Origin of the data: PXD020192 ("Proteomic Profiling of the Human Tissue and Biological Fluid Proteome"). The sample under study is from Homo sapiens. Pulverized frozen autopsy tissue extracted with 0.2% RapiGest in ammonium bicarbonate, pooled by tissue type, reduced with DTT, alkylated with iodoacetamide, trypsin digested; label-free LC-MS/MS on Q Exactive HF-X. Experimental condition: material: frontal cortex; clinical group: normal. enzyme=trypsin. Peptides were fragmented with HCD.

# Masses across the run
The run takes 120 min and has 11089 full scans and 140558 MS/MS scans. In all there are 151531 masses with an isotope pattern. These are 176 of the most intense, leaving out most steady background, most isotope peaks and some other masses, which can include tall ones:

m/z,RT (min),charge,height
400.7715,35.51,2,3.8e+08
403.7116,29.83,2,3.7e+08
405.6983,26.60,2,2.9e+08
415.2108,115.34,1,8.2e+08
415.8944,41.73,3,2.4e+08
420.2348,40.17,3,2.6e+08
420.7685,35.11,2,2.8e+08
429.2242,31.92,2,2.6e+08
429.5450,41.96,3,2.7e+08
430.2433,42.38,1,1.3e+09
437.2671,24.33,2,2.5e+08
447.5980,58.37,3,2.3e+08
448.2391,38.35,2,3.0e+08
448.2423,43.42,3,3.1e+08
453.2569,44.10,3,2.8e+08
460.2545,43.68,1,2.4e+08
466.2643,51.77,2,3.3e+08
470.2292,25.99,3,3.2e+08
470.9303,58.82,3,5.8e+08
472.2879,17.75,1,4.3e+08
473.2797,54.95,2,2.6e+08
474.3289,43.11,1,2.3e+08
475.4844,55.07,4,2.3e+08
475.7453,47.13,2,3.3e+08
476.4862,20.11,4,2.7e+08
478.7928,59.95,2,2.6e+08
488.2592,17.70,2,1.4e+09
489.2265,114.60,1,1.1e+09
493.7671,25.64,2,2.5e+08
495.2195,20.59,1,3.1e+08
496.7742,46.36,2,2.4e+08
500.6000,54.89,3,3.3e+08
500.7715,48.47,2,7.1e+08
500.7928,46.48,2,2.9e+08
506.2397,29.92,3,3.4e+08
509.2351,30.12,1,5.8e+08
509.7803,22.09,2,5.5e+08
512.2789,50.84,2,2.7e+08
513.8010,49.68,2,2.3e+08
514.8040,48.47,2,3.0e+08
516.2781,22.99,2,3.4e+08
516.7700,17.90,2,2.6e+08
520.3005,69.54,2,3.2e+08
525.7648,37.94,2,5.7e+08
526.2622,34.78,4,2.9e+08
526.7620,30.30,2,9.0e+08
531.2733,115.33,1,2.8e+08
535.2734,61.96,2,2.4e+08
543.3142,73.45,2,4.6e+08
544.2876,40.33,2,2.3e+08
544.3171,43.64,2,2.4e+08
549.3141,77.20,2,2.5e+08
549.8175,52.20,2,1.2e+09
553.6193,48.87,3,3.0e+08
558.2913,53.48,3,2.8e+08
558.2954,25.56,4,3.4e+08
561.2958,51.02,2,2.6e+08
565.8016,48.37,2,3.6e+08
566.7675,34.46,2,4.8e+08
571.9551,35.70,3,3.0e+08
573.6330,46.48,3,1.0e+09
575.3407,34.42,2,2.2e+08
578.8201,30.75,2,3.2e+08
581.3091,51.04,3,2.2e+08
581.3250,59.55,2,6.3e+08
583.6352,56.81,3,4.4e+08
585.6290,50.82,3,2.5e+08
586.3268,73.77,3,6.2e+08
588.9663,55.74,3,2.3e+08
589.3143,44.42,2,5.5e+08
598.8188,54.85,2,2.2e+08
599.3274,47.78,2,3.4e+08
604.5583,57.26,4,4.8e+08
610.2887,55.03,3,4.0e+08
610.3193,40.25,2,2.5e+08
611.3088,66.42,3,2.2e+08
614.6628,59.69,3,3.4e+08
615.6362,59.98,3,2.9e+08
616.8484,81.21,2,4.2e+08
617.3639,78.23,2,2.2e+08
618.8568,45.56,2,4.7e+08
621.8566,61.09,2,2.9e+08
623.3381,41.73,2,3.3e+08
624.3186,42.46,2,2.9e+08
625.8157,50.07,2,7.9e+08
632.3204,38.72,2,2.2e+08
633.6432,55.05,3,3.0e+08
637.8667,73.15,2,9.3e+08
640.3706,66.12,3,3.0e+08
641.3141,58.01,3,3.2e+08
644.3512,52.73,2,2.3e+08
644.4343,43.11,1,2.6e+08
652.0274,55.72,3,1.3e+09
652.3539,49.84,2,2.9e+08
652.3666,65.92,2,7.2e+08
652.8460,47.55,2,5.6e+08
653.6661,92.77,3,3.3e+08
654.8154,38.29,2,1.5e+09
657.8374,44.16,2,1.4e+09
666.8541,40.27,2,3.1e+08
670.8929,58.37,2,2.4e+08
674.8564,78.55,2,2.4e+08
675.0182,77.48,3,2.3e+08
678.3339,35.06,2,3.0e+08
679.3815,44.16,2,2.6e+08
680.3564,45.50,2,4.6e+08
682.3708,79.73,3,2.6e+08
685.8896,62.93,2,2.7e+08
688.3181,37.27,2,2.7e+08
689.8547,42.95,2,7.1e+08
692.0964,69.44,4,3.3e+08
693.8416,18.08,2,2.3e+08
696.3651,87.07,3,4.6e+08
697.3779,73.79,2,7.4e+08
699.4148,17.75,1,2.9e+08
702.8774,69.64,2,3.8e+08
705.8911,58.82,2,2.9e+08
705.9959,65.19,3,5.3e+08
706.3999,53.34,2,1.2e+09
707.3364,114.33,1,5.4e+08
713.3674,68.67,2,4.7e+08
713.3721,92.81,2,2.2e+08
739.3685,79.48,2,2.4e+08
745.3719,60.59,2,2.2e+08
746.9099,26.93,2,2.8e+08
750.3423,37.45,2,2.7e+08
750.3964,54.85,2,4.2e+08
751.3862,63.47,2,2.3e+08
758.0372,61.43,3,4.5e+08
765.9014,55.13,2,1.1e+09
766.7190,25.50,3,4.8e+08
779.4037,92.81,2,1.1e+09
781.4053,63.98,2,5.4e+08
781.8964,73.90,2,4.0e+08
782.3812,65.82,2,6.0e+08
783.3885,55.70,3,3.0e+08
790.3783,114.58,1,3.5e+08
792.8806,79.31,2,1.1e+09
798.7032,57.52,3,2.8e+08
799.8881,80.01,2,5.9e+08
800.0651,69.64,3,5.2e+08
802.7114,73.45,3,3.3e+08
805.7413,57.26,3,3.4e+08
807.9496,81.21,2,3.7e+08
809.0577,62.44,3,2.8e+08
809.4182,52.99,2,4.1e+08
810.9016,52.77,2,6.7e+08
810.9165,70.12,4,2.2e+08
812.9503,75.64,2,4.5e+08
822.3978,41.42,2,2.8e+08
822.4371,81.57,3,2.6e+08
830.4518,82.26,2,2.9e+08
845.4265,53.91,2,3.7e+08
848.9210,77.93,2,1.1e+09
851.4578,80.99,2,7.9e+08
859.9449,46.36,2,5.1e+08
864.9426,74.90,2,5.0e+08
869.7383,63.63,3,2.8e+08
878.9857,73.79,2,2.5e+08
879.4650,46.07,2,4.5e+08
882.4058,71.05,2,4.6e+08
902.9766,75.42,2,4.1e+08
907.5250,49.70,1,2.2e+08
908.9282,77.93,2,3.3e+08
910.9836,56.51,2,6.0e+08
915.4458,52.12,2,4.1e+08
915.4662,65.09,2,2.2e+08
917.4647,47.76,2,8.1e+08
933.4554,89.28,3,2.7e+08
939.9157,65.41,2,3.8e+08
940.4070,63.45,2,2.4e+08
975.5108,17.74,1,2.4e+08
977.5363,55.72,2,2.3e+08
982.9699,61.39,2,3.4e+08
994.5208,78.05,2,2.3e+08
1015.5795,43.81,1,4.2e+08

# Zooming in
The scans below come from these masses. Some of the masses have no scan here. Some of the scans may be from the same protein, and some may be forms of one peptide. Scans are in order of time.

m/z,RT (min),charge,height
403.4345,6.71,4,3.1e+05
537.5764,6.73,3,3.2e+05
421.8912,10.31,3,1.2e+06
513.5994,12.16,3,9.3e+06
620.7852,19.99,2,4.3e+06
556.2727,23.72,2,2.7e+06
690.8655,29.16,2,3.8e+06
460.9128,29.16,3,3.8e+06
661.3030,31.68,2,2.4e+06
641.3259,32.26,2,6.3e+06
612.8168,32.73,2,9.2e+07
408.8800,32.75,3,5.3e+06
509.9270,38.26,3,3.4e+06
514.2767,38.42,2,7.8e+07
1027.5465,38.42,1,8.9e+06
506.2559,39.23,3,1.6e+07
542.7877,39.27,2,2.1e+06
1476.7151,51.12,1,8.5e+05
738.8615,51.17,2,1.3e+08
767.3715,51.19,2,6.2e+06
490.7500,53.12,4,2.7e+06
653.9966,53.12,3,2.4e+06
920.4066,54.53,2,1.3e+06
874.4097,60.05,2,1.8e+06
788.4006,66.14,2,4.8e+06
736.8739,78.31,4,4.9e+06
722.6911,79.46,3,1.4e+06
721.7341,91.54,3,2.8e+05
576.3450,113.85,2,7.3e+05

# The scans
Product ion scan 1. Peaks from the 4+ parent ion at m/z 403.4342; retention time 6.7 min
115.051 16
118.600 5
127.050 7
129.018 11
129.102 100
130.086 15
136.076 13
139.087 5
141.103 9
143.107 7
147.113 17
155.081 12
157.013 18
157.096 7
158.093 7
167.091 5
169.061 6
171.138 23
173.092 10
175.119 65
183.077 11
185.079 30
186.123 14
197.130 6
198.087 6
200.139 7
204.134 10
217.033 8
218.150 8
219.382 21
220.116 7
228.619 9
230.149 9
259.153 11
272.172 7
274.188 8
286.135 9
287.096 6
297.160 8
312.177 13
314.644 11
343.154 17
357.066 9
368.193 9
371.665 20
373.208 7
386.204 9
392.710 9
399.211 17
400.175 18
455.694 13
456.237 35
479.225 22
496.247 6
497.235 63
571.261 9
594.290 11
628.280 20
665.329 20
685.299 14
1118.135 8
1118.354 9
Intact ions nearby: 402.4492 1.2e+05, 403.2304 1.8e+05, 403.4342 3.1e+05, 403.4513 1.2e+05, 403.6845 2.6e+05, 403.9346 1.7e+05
Top candidate: EAGKEPAEGGGGDGSHR
ID confidence: confident, 99%
Close rivals: none in contention
Protein: Synaptic vesicle membrane protein VAT-1 homolog-like (VAT1L, Q9HCJ6)
Fragment ions: 115.051: internal GG, 158.093: y1-NH3, 173.092: a2, 175.119: y1, 183.077: b2-H2O, 186.123: internal GK, 228.619: y4^2, 286.135: y5^2, 287.096: internal GGGD, 312.177: y2, 314.644: y6^2, 343.154: y7^2, 368.193: b4-H2O, 371.665: y8^2, 386.204: b4, 399.211: y3, 400.175: y9^2, 455.694: y10-H2O^2, 456.237: y4, 497.235: b5-H2O, 571.261: y5, 594.290: b6-H2O, 628.280: y6, 665.329: b7-H2O, 685.299: y7

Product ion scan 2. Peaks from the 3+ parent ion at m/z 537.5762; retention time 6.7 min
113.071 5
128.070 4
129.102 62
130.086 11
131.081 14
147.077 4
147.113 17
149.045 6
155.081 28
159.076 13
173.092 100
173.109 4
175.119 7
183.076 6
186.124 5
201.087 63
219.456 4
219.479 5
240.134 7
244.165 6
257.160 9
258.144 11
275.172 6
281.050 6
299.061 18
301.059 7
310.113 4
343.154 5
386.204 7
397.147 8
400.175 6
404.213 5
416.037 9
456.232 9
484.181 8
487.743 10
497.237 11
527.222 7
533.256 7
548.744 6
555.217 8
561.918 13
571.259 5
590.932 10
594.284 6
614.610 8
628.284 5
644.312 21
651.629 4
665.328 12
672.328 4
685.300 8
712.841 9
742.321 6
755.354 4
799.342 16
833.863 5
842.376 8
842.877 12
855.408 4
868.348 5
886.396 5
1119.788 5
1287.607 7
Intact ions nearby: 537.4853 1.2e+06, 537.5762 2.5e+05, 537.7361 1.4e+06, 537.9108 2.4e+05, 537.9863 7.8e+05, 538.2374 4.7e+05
The same neutral mass as scan 1, in a different charge state and at about the same time. The peaks in common include scan 1's b4, y1, y4, y5, y6, y7, y7^2 and y9^2.
Top candidate: EAGKEPAEGGGGDGSHR
ID confidence: confident, 99%
Close rivals: none in contention
Protein: Synaptic vesicle membrane protein VAT-1 homolog-like (VAT1L, Q9HCJ6)
Fragment ions: 173.092: a2, 175.119: y1, 183.076: b2-H2O, 201.087: b2, 257.160: internal AGK, 343.154: y7^2, 386.204: b4, 397.147: internal DGSH, 400.175: y9^2, 456.232: y4, 497.237: b5-H2O, 548.744: y12^2, 571.259: y5, 594.284: b6-H2O, 628.284: y6, 665.328: b7-H2O, 685.300: y7, 742.321: y8, 799.342: y9

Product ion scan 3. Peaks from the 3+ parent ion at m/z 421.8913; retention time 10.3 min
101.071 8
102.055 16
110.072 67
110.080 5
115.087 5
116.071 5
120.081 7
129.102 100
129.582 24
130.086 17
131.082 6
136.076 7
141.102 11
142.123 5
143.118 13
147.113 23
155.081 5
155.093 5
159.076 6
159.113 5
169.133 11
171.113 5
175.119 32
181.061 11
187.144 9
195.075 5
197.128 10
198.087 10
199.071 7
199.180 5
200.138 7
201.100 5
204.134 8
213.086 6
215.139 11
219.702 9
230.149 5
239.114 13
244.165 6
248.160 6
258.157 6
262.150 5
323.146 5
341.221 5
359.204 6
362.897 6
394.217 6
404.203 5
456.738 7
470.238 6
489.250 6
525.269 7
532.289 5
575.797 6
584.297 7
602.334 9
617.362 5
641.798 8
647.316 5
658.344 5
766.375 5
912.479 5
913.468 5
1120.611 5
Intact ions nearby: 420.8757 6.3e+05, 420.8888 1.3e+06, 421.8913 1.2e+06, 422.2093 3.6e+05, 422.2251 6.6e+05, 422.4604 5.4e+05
Top candidate: LTHHKDHFTK
ID confidence: confident, 99%
Close rivals: none in contention
Protein: T-complex protein 1 subunit beta (CCT2, P78371)
Fragment ions: 110.072: imm(H), 116.071: y2-NH3^2, 120.081: imm(F), 129.102: y1-H2O, 130.086: y1-NH3, 147.113: y1, 187.144: a2, 197.128: b2-H2O, 215.139: b2, 230.149: y2-H2O, 248.160: y2, 456.738: y7^2, 525.269: y8^2, 532.289: y4, 575.797: y9^2, 617.362: b5, 647.316: y5, 912.479: y7

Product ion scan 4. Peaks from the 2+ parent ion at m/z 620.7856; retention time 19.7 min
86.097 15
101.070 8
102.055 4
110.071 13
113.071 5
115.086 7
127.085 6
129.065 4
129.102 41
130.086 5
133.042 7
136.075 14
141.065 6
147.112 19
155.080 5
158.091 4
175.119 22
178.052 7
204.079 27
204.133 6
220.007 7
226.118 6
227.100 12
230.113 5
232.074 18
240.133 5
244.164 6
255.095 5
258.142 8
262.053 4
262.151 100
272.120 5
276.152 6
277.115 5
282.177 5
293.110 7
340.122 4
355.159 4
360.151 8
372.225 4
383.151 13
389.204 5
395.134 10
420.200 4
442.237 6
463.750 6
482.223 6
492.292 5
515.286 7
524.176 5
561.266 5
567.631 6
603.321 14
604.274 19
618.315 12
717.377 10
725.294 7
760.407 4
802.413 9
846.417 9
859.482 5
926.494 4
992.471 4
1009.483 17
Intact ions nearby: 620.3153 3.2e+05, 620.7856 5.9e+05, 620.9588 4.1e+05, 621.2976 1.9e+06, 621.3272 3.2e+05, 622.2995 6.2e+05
Top candidate: C[+57.0215]AYEVTQANGK
ID confidence: confident, 99%
Close rivals: none in contention
Protein: Syntaxin-binding protein 1 (STXBP1, P61764)
Fragment ions: 101.070: imm(Q), 102.055: imm(E), 129.102: y1-H2O, 130.086: y1-NH3, 133.042: a1, 136.075: imm(Y), 147.112: y1, 204.079: a2, 204.133: y2, 232.074: b2, 389.204: y4, 395.134: b3, 524.176: b4, 618.315: y6, 717.377: y7, 846.417: y8, 992.471: y9-NH3, 1009.483: y9

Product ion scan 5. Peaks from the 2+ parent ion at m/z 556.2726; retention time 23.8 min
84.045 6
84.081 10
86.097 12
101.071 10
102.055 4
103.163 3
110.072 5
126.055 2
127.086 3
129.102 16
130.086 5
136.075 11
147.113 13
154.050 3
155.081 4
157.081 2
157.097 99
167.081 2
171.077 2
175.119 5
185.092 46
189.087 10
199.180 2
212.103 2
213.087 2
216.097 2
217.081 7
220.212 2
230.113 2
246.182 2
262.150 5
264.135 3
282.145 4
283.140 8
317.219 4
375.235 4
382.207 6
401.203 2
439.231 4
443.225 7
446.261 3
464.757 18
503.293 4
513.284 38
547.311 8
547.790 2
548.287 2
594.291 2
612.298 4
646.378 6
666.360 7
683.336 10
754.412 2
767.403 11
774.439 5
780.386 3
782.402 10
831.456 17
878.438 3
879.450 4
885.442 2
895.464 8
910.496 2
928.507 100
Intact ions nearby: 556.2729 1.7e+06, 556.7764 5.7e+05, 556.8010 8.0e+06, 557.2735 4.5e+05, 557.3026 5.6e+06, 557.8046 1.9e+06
Top candidate: SEQTYQLSR
ID confidence: probable, 95%
Close rivals: none in contention
Protein: Syntaxin-binding protein 1 (STXBP1, P61764)
Fragment ions: 84.045: imm(E-H2O), 86.097: imm(L/I), 101.071: imm(Q), 102.055: imm(E), 136.075: imm(Y), 175.119: y1, 189.087: a2, 217.081: b2, 262.150: y2, 375.235: y3, 439.231: y7-H2O^2, 503.293: y4, 666.360: y5, 767.403: y6, 878.438: y7-NH3, 895.464: y7

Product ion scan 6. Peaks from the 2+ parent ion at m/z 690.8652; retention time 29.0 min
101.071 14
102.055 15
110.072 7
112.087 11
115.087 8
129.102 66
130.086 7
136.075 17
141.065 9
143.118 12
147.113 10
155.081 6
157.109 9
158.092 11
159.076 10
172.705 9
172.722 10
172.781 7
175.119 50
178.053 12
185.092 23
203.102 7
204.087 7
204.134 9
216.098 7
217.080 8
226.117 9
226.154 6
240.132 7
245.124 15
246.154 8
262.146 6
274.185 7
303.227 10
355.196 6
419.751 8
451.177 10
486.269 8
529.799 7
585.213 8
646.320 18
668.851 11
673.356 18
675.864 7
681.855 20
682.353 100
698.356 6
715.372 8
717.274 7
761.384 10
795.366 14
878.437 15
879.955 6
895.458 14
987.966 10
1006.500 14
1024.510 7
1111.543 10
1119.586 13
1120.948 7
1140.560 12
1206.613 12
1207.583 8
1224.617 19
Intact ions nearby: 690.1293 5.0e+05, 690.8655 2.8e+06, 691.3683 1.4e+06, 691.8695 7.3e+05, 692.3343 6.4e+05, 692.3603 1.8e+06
Against scan 5, the neutral mass is about 269.19 Da heavier. Recurring here: that scan's y1, y2 and y7. Shifted by that mass: scan 5's b2 to 486.269 (b4 here).
Top candidate: RISEQTYQLSR
ID confidence: confident, 99%
Close rivals: none in contention
Protein: Syntaxin-binding protein 1 (STXBP1, P61764)
Fragment ions: 101.071: imm(Q), 102.055: imm(E), 112.087: imm(R-NH3), 136.075: imm(Y), 157.109: y1-H2O, 158.092: y1-NH3, 175.119: y1, 217.080: internal SE, 245.124: y2-NH3, 262.146: y2, 486.269: b4, 681.855: p-H2O^2, 682.353: p-NH3^2, 698.356: b6-NH3, 715.372: b6, 878.437: b7, 895.458: y7, 1006.500: b8, 1024.510: y8, 1111.543: y9, 1119.586: b9, 1206.613: b10, 1207.583: y10-NH3, 1224.617: y10

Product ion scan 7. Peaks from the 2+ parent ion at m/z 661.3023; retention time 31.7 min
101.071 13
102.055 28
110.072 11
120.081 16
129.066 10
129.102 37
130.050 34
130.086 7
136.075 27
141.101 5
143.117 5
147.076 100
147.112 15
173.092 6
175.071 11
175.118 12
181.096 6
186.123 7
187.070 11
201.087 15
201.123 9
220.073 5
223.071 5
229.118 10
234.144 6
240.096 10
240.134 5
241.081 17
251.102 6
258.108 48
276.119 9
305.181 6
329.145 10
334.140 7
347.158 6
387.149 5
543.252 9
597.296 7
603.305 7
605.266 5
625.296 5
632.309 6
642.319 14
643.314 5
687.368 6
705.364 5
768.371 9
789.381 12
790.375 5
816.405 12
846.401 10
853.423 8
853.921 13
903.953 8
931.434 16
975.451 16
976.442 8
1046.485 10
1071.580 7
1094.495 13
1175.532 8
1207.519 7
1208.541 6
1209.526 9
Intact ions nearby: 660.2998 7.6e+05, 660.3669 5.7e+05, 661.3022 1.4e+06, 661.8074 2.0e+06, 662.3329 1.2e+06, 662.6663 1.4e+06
Top candidate: KQND[+57.0215]VFGEAEQ
ID confidence: possible, 50%
Close rivals: [+57.0215]-KQNDVFGEAEQ (unlikely, 5%)
Same sequence; the site is what is uncertain.
Protein: Rab GDP dissociation inhibitor alpha (GDI1, P31150), if the peptide is right
Fragment ions under the best match: 101.071: imm(Q), 102.055: imm(E), 120.081: imm(F), 129.066: y1-H2O, 130.050: y1-NH3, 147.076: y1, 240.134: b2-NH3, 258.108: y2-H2O, 276.119: y2, 329.145: y3-H2O, 334.140: internal FGE, 347.158: y3, 387.149: internal GEAE, 543.252: b4, 625.296: b5-NH3, 642.319: b5, 789.381: b6, 846.401: b7, 975.451: b8, 1046.485: b9, 1175.532: b10

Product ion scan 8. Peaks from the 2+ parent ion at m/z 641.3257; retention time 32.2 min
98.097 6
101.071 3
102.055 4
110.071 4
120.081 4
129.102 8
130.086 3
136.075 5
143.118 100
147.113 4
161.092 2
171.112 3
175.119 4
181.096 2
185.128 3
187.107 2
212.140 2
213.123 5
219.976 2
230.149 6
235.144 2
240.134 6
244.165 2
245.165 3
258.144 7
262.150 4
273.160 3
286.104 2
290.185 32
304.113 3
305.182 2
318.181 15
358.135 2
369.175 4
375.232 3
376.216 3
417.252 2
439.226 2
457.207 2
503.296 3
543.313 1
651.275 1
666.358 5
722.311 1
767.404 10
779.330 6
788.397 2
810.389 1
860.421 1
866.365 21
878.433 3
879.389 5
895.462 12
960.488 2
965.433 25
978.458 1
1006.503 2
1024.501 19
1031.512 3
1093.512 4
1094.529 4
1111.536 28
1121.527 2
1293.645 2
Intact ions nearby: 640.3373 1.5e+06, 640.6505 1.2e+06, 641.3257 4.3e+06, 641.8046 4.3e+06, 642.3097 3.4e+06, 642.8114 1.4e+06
Compared with scan 6, this peptide measures about 99.08 Da lighter. Recurring here: that scan's y1, y2, y7, y8 and y9.
Top candidate: [+57.0215]-ISEQTYQLSR
ID confidence: likely, 80%
Close rivals: none in contention
Protein: Syntaxin-binding protein 1 (STXBP1, P61764), if the peptide is right
Fragment ions: 101.071: imm(Q), 102.055: imm(E), 136.075: imm(Y), 143.118: a1, 171.112: b1, 175.119: y1, 230.149: a2, 240.134: b2-H2O, 258.144: b2, 262.150: y2, 369.175: b3-H2O, 375.232: y3, 439.226: y7-H2O^2, 503.296: y4, 666.358: y5, 767.404: y6, 878.433: y7-NH3, 895.462: y7, 1006.503: y8-H2O, 1024.501: y8, 1093.512: y9-H2O, 1111.536: y9

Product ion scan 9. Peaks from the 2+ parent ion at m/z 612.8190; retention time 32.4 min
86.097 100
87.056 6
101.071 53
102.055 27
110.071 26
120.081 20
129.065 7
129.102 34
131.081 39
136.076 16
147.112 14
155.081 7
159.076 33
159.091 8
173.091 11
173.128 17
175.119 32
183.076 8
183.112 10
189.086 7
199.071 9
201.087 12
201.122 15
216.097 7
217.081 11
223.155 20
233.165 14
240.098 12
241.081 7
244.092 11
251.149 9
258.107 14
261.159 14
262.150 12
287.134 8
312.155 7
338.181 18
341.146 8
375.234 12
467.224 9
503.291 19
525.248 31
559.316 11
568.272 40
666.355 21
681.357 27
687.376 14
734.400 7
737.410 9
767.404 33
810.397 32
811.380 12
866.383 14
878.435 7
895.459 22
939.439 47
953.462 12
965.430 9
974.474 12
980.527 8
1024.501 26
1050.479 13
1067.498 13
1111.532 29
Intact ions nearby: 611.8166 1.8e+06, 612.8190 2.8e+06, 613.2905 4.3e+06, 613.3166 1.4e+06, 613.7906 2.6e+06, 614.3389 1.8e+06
Against scan 5, this peptide measures about 113.09 Da heavier. The peaks in common include scan 5's y1, y2, y3, y4, y5, y6 and y7.
Top candidate: ISEQTYQLSR
ID confidence: probable, 90%
Close rivals: none in contention
Protein: Syntaxin-binding protein 1 (STXBP1, P61764)
Fragment ions: 86.097: imm(L/I), 101.071: imm(Q), 102.055: imm(E), 136.076: imm(Y), 173.128: a2, 175.119: y1, 183.112: b2-H2O, 201.122: b2, 262.150: y2, 312.155: b3-H2O, 375.234: y3, 503.291: y4, 666.355: y5, 767.404: y6, 878.435: y7-NH3, 895.459: y7, 1024.501: y8, 1111.532: y9

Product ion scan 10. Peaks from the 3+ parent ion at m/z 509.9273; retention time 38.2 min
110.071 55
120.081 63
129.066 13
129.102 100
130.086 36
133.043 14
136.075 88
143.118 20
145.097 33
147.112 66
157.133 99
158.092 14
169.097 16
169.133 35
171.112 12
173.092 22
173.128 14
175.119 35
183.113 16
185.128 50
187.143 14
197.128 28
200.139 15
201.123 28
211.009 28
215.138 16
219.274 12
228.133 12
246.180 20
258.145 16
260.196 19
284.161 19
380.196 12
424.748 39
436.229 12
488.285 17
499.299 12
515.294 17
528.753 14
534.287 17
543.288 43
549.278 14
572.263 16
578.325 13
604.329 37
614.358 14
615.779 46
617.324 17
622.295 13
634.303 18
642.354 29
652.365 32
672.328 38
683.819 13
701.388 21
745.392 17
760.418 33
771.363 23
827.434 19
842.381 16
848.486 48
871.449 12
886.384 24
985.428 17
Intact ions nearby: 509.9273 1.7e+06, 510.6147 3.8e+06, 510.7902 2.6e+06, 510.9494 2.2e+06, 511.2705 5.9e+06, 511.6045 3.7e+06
Top candidate: ALLSSAVDHGSDEVK
ID confidence: confident, 99%
Close rivals: none in contention
Protein: T-complex protein 1 subunit beta (CCT2, P78371)
Fragment ions: 110.071: imm(H), 129.102: y1-H2O, 130.086: y1-NH3, 147.112: y1, 157.133: a2, 185.128: b2, 246.180: y2, 258.145: internal SAV, 528.753: y10^2, 572.263: y11^2, 615.779: y12^2, 634.303: y6, 672.328: y13^2, 771.363: y7, 886.384: y8

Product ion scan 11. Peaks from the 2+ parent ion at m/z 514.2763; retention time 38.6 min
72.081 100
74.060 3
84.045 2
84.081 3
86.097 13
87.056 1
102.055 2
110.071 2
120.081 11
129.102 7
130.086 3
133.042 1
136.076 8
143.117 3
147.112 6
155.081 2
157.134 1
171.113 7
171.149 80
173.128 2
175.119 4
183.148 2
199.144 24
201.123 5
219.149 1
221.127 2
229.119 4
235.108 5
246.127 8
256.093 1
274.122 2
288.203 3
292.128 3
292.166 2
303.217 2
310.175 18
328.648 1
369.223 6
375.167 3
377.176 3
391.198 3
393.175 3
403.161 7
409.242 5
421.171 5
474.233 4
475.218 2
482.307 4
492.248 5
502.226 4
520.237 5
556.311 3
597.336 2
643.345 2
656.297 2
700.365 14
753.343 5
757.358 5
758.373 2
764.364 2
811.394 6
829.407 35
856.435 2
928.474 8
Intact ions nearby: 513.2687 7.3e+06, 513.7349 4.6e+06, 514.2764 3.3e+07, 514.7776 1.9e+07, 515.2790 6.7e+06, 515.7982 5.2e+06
Top candidate: VVEGSFVYK
ID confidence: confident, 99%
Close rivals: none in contention
Protein: Rab GDP dissociation inhibitor alpha (GDI1, P31150)
Fragment ions: 72.081: imm(V), 84.045: imm(E-H2O), 84.081: imm(K-NH3), 102.055: imm(E), 120.081: imm(F), 129.102: y1-H2O, 130.086: y1-NH3, 136.076: imm(Y), 147.112: y1, 171.149: a2, 199.144: b2, 201.123: internal VE-CO, 229.119: internal VE, 235.108: internal SF, 292.128: internal GSF, 292.166: y2-H2O, 310.175: y2, 391.198: internal GSFV, 409.242: y3, 421.171: internal EGSF, 556.311: y4, 643.345: y5, 700.365: y6, 811.394: y7-H2O, 829.407: y7, 928.474: y8

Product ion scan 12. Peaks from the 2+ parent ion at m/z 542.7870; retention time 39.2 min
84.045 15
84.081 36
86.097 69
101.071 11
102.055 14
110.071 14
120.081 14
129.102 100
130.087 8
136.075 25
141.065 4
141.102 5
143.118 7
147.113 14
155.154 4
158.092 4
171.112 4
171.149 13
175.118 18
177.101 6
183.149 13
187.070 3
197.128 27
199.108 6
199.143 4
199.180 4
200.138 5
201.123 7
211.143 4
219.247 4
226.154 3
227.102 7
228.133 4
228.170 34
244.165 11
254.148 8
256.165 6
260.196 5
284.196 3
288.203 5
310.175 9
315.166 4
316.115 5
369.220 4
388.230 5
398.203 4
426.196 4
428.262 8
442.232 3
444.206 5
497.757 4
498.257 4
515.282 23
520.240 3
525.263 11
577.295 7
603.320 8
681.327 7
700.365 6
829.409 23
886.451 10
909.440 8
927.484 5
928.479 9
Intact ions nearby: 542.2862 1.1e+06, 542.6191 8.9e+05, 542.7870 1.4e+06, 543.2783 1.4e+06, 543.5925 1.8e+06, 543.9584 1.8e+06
Relative to scan 11, the neutral mass is about 57.02 Da heavier. The peaks in common include scan 11's y1, y2, y6, y7 and y8. Moved by the same mass: scan 11's b2 to 256.165.
Top candidate: [+57.0215]-VVEGSFVYK
ID confidence: likely, 75%
Close rivals: none in contention
Protein: Rab GDP dissociation inhibitor alpha (GDI1, P31150), if the peptide is right
Fragment ions: 84.045: imm(E-H2O), 84.081: imm(K-NH3), 102.055: imm(E), 120.081: imm(F), 129.102: a1, 130.087: y1-NH3, 136.075: imm(Y), 147.113: y1, 228.170: a2, 256.165: b2, 310.175: y2, 442.232: b4, 700.365: y6, 829.409: y7, 928.479: y8

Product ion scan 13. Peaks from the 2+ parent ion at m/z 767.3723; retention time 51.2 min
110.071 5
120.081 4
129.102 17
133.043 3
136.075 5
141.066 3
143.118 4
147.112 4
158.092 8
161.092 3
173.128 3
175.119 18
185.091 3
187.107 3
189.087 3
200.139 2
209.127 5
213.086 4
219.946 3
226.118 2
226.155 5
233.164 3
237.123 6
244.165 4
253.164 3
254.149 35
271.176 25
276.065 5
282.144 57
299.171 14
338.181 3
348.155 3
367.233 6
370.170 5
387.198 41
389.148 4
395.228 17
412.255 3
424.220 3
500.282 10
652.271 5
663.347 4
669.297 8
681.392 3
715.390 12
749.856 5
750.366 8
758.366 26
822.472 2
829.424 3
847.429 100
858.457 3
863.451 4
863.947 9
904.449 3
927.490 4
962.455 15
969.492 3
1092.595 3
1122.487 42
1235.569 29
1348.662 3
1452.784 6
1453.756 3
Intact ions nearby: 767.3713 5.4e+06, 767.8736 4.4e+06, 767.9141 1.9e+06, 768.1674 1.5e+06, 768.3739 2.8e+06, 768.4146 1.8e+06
Top candidate: [+57.0215]-QLIC[+57.0215]DPSYIPDR
ID confidence: likely, 75%
Close rivals: none in contention
Protein: Rab GDP dissociation inhibitor alpha (GDI1, P31150), if the peptide is right
Fragment ions: 133.043: imm(C(cam)), 136.075: imm(Y), 158.092: a1, 175.119: y1, 185.091: internal PS, 213.086: internal DP, 271.176: a2, 276.065: internal C[+57.0215]D, 282.144: b2-NH3, 299.171: b2, 348.155: internal PSY, 370.170: y3-NH3, 387.198: y3, 389.148: internal IC[+57.0215]D, 395.228: b3-NH3, 412.255: b3, 424.220: y7^2, 500.282: y4, 663.347: y5, 669.297: b5-H2O, 758.366: p-H2O^2, 829.424: y7-H2O, 847.429: y7, 962.455: y8, 1122.487: y9, 1235.569: y10, 1348.662: y11

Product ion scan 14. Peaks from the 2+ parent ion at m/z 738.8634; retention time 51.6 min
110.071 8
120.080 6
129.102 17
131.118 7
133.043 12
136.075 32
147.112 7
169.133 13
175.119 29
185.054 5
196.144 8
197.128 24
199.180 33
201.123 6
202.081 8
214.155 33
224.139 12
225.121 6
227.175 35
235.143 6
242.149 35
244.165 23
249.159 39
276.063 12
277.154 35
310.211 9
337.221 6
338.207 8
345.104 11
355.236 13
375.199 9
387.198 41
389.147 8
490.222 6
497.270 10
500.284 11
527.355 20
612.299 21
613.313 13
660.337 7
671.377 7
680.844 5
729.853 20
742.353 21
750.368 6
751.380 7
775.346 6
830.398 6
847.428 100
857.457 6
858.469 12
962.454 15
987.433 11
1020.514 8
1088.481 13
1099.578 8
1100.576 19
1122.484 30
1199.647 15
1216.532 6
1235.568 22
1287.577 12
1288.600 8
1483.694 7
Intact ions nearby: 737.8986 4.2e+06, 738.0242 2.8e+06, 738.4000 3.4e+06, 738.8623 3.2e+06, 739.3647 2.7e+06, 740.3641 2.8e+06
Top candidate: QLIC[+57.0215]DPSYIPDR
ID confidence: confident, 99%
Close rivals: none in contention
Protein: Rab GDP dissociation inhibitor alpha (GDI1, P31150)
Fragment ions: 133.043: imm(C(cam)), 136.075: imm(Y), 175.119: y1, 199.180: internal LI-CO, 214.155: a2, 224.139: b2-H2O, 225.121: b2-NH3, 227.175: internal LI, 242.149: b2, 249.159: internal YI-CO, 276.063: internal C[+57.0215]D, 277.154: internal YI, 337.221: b3-H2O, 338.207: b3-NH3, 355.236: b3, 387.198: y3, 389.147: internal IC[+57.0215]D, 500.284: y4, 729.853: p-H2O^2, 830.398: y7-NH3, 847.428: y7, 962.454: y8, 1122.484: y9, 1235.568: y10

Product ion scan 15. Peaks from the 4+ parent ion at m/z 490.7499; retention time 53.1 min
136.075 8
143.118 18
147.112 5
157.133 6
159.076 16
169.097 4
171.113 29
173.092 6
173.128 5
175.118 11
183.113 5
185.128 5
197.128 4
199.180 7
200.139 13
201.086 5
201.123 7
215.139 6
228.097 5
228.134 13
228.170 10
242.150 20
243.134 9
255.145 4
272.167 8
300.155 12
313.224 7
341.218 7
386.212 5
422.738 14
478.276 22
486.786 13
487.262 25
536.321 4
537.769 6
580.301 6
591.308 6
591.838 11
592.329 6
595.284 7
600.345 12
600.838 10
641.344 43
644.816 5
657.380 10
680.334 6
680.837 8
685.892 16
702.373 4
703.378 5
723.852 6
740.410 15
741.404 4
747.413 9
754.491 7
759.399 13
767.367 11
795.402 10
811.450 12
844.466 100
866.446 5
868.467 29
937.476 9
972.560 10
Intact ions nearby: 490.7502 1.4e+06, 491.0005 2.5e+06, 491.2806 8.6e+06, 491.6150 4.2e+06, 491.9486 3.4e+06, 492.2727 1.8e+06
Top candidate: EALLSSAVDHGSDEVKFR
ID confidence: probable, 90%
Close rivals: none in contention
Protein: T-complex protein 1 subunit beta (CCT2, P78371)
Fragment ions: 173.092: a2, 175.118: y1, 201.086: b2, 537.769: y9^2, 595.284: y10^2, 644.816: y11^2, 680.334: y12^2, 680.837: y12^2 isotope, 723.852: y13^2, 767.367: y14^2, 937.476: y8

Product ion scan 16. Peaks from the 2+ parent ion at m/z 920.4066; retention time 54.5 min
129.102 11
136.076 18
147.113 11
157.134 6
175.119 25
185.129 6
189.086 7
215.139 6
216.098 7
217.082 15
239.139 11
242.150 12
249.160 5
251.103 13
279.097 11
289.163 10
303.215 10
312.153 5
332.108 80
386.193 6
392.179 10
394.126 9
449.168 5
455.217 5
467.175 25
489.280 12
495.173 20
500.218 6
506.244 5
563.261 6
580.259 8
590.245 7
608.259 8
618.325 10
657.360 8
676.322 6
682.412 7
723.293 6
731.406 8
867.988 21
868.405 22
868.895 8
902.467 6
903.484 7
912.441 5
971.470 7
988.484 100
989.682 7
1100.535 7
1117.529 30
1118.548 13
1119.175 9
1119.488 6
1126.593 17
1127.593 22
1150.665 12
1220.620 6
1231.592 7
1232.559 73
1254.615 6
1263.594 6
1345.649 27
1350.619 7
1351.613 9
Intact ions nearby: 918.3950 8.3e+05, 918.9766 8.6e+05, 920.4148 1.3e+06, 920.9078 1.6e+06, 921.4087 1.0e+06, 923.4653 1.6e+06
Top candidate: TDDYLDQ[+0.9840]PC[+57.0215]LETVNR
ID confidence: confident, 99%
Close rivals: none in contention
Protein: Rab GDP dissociation inhibitor alpha (GDI1, P31150)
Fragment ions: 136.076: imm(Y), 175.119: y1, 189.086: a2, 217.082: b2, 251.103: internal DY-CO, 279.097: internal DY, 289.163: y2, 332.108: b3, 392.179: internal DYL, 394.126: internal DDY, 455.217: internal LDQ[+0.9840]P, 467.175: a4, 489.280: y4, 495.173: b4, 500.218: internal Q[+0.9840]PC[+57.0215]L, 580.259: a5, 590.245: b5-H2O, 608.259: b5, 618.325: y5, 723.293: b6, 731.406: y6, 971.470: y8-NH3, 988.484: y8, 1117.529: y9, 1232.559: y10, 1345.649: y11

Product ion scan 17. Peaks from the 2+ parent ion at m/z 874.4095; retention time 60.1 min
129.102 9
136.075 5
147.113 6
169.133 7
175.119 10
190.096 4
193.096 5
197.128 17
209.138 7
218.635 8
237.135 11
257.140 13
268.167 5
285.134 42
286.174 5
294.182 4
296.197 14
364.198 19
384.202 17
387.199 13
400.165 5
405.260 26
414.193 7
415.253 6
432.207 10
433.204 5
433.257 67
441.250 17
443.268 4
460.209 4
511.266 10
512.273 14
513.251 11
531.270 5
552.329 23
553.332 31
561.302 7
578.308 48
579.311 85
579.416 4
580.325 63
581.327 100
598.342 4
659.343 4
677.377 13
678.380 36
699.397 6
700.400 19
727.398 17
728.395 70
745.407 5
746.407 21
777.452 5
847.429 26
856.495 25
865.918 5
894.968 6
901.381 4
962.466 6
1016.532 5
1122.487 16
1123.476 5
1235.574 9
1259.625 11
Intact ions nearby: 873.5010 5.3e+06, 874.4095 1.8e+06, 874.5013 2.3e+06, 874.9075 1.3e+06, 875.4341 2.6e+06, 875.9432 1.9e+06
Top candidate: C[+57.0215]KQ[-17.0265]LIC[+57.0215]DPSYIPDR
ID confidence: unlikely, 35%
Close rivals: none in contention
Protein: Rab GDP dissociation inhibitor alpha (GDI1, P31150), if the peptide is right
Fragment ions: 136.075: imm(Y), 175.119: y1, 387.199: y3, 400.165: b3, 513.251: b4, 847.429: y7, 962.466: y8, 1122.487: y9, 1235.574: y10

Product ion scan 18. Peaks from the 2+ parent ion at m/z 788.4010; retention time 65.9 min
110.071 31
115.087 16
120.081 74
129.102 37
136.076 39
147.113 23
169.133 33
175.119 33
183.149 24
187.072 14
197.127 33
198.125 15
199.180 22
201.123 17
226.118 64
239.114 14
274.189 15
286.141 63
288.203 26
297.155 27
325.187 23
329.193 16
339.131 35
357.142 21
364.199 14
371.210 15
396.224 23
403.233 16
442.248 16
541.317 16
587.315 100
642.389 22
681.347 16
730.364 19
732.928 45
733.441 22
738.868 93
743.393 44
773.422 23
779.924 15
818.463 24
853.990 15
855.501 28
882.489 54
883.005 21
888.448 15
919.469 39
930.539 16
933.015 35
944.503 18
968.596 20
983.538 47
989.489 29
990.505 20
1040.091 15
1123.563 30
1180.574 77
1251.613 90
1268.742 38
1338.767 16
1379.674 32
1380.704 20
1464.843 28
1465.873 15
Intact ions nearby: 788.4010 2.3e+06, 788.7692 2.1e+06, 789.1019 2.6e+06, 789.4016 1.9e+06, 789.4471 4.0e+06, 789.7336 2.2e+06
Top candidate: VPQAGGFGC[+57.0215]TLAELR
ID confidence: confident, 99%
Close rivals: none in contention
Protein: Plasma membrane calcium-transporting ATPase 3 (ATP2B3, Q16720)
Fragment ions: 120.081: imm(F), 169.133: a2, 175.119: y1, 197.127: b2, 288.203: y2, 297.155: internal PQA, 325.187: b3, 396.224: b4, 738.868: y14^2, 919.469: y8, 1123.563: y10, 1180.574: y11, 1251.613: y12, 1379.674: y13

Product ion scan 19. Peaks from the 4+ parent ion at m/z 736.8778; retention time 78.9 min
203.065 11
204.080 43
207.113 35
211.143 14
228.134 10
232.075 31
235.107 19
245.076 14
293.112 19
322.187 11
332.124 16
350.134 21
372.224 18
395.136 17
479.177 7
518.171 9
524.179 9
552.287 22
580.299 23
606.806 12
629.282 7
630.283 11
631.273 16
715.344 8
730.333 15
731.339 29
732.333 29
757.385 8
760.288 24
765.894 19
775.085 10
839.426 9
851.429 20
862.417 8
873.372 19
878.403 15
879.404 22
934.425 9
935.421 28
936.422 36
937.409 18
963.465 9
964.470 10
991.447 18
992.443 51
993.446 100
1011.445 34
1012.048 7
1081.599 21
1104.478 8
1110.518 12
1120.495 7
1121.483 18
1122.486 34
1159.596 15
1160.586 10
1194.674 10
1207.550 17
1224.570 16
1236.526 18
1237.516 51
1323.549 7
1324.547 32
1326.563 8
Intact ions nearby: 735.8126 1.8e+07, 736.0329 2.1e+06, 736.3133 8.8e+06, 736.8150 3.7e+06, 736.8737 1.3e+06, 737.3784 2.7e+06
Top candidate: C[+57.0215]AYEVTQAN[+0.9840]GKWEVLIGSTHILTPQK
ID confidence: possible, 45%
Close rivals: none in contention
Protein: Syntaxin-binding protein 1 (STXBP1, P61764), if the peptide is right
Fragment ions: 204.080: a2, 228.134: y4-H2O^2, 232.075: b2, 372.224: y3, 395.136: b3, 524.179: b4, 1081.599: y10, 1194.674: y11

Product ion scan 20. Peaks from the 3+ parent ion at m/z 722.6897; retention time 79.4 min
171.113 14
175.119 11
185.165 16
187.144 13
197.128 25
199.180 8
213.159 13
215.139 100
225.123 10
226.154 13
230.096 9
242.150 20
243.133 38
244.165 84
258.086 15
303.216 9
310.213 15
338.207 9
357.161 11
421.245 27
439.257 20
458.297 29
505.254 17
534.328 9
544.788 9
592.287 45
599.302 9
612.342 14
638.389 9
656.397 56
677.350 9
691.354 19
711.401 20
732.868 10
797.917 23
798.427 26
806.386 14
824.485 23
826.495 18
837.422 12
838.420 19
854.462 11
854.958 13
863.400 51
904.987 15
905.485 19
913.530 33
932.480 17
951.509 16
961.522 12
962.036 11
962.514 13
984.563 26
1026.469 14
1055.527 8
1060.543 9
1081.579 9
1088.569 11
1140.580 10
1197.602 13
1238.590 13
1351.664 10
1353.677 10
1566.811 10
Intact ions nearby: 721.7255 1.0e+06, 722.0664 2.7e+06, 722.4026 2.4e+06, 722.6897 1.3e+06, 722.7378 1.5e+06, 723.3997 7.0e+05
Top candidate: GAEALQKIEEAYGDVSGLC[+57.0215]R
ID confidence: probable, 90%
Close rivals: none in contention
Protein: Plasma membrane calcium-transporting ATPase 3 (ATP2B3, Q16720)
Fragment ions: 175.119: y1, 505.254: y4, 592.287: y5, 691.354: y6, 806.386: y7, 863.400: y8, 1026.469: y9, 1140.580: b11

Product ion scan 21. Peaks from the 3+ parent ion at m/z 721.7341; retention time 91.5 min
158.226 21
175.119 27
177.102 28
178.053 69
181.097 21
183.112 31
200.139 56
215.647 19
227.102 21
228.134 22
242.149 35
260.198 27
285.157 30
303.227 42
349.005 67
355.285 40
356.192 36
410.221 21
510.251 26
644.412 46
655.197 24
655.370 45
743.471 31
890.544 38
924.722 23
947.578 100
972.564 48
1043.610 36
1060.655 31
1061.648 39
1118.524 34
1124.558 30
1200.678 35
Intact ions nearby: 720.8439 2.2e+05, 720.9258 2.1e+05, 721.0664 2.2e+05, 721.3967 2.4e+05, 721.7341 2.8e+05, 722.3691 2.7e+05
Top candidate: QVGNKTEC[+57.0215]ALLGFVLDLKR at M+2
ID confidence: probable, 90%
Close rivals: none in contention
Protein: Plasma membrane calcium-transporting ATPase 3 (ATP2B3, Q16720)
Fragment ions: 175.119: y1, 200.139: a2, 228.134: b2, 285.157: b3, 644.412: y5, 743.471: y6, 890.544: y7, 947.578: y8, 1043.610: y9-NH3, 1060.655: y9

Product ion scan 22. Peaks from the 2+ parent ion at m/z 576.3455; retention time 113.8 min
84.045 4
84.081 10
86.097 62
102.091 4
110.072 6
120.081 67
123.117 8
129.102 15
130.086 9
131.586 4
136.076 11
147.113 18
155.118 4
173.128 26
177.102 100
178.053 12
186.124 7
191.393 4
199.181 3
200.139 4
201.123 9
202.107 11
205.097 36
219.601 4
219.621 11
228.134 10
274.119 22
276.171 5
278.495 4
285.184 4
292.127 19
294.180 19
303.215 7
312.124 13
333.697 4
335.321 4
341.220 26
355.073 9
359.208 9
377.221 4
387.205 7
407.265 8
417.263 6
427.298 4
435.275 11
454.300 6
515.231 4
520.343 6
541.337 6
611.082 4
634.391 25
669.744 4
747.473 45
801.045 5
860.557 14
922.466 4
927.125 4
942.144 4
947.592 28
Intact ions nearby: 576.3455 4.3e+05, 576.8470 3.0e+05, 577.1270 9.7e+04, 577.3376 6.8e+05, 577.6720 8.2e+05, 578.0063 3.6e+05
Top candidate: GFSLLNLLFK
ID confidence: confident, 99%
Close rivals: none in contention
Protein: Synaptic vesicle membrane protein VAT-1 homolog-like (VAT1L, Q9HCJ6)
Fragment ions: 84.081: imm(K-NH3), 86.097: imm(L/I), 120.081: imm(F), 129.102: y1-H2O, 130.086: y1-NH3, 147.113: y1, 173.128: internal SL-CO, 177.102: a2, 200.139: internal LN-CO, 201.123: internal SL, 205.097: b2, 228.134: internal LN, 274.119: b3-H2O, 276.171: y2-H2O, 292.127: b3, 294.180: y2, 341.220: internal LLN, 387.205: b4-H2O, 407.265: y3, 454.300: internal LLNL, 520.343: y4, 634.391: y5, 747.473: y6, 860.557: y7, 947.592: y8

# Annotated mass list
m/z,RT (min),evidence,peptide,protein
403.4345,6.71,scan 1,EAGKEPAEGGGGDGSHR,VAT1L
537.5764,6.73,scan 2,EAGKEPAEGGGGDGSHR,VAT1L
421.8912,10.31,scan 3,LTHHKDHFTK,CCT2
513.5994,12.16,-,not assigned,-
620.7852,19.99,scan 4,C[+57.0215]AYEVTQANGK,STXBP1
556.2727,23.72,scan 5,SEQTYQLSR,STXBP1
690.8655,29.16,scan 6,RISEQTYQLSR,STXBP1
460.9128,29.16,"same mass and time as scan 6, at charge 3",RISEQTYQLSR,STXBP1
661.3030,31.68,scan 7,KQND[+57.0215]VFGEAEQ (uncertain),"GDI1, if the peptide is right"
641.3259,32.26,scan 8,[+57.0215]-ISEQTYQLSR (uncertain),"STXBP1, if the peptide is right"
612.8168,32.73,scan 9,ISEQTYQLSR,STXBP1
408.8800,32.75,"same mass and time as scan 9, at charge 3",ISEQTYQLSR,STXBP1
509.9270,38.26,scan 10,ALLSSAVDHGSDEVK,CCT2
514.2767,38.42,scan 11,VVEGSFVYK,GDI1
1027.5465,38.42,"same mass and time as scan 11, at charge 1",VVEGSFVYK,GDI1
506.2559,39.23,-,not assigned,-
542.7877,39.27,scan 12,[+57.0215]-VVEGSFVYK (uncertain),"GDI1, if the peptide is right"
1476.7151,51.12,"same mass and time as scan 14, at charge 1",QLIC[+57.0215]DPSYIPDR,GDI1
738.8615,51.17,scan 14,QLIC[+57.0215]DPSYIPDR,GDI1
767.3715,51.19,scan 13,[+57.0215]-QLIC[+57.0215]DPSYIPDR (uncertain),"GDI1, if the peptide is right"
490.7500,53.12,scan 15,EALLSSAVDHGSDEVKFR,CCT2
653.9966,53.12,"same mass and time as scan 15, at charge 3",EALLSSAVDHGSDEVKFR,CCT2
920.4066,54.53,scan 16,TDDYLDQ[+0.9840]PC[+57.0215]LETVNR,GDI1
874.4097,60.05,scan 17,C[+57.0215]KQ[-17.0265]LIC[+57.0215]DPSYIPDR (only a guess),"GDI1, if the peptide is right"
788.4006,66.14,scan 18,VPQAGGFGC[+57.0215]TLAELR,ATP2B3
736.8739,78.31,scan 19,C[+57.0215]AYEVTQAN[+0.9840]GKWEVLIGSTHILTPQK (only a guess),"STXBP1, if the peptide is right"
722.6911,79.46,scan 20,GAEALQKIEEAYGDVSGLC[+57.0215]R,ATP2B3
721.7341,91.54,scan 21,QVGNKTEC[+57.0215]ALLGFVLDLKR at M+2,ATP2B3
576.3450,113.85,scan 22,GFSLLNLLFK,VAT1L

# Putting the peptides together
- Scans 1, 2 and 22: 2 peptides of Synaptic vesicle membrane protein VAT-1 homolog-like (VAT1L, Q9HCJ6). These scans cover residues 19-35 and 315-324 of its 419 residues.
- Scans 3, 10 and 15: 3 peptides of T-complex protein 1 subunit beta (CCT2, P78371). These scans cover residues 139-156 and 172-181 of its 535 residues.
- Scans 4, 5, 6 and 9: 4 peptides of Syntaxin-binding protein 1 (STXBP1, P61764). These scans cover residues 467-477 and 552-562 of its 594 residues. Scans 8 and 19 may belong here too.
- Scans 11, 14 and 16: 3 peptides of Rab GDP dissociation inhibitor alpha (GDI1, P31150). These scans cover residues 104-112, 194-208 and 279-290 of its 447 residues. Scans 7, 12, 13 and 17 may belong here too.
- Scans 18, 20 and 21: 3 peptides of Plasma membrane calcium-transporting ATPase 3 (ATP2B3, Q16720). These scans cover residues 21-35, 42-61 and 538-556 of its 1220 residues.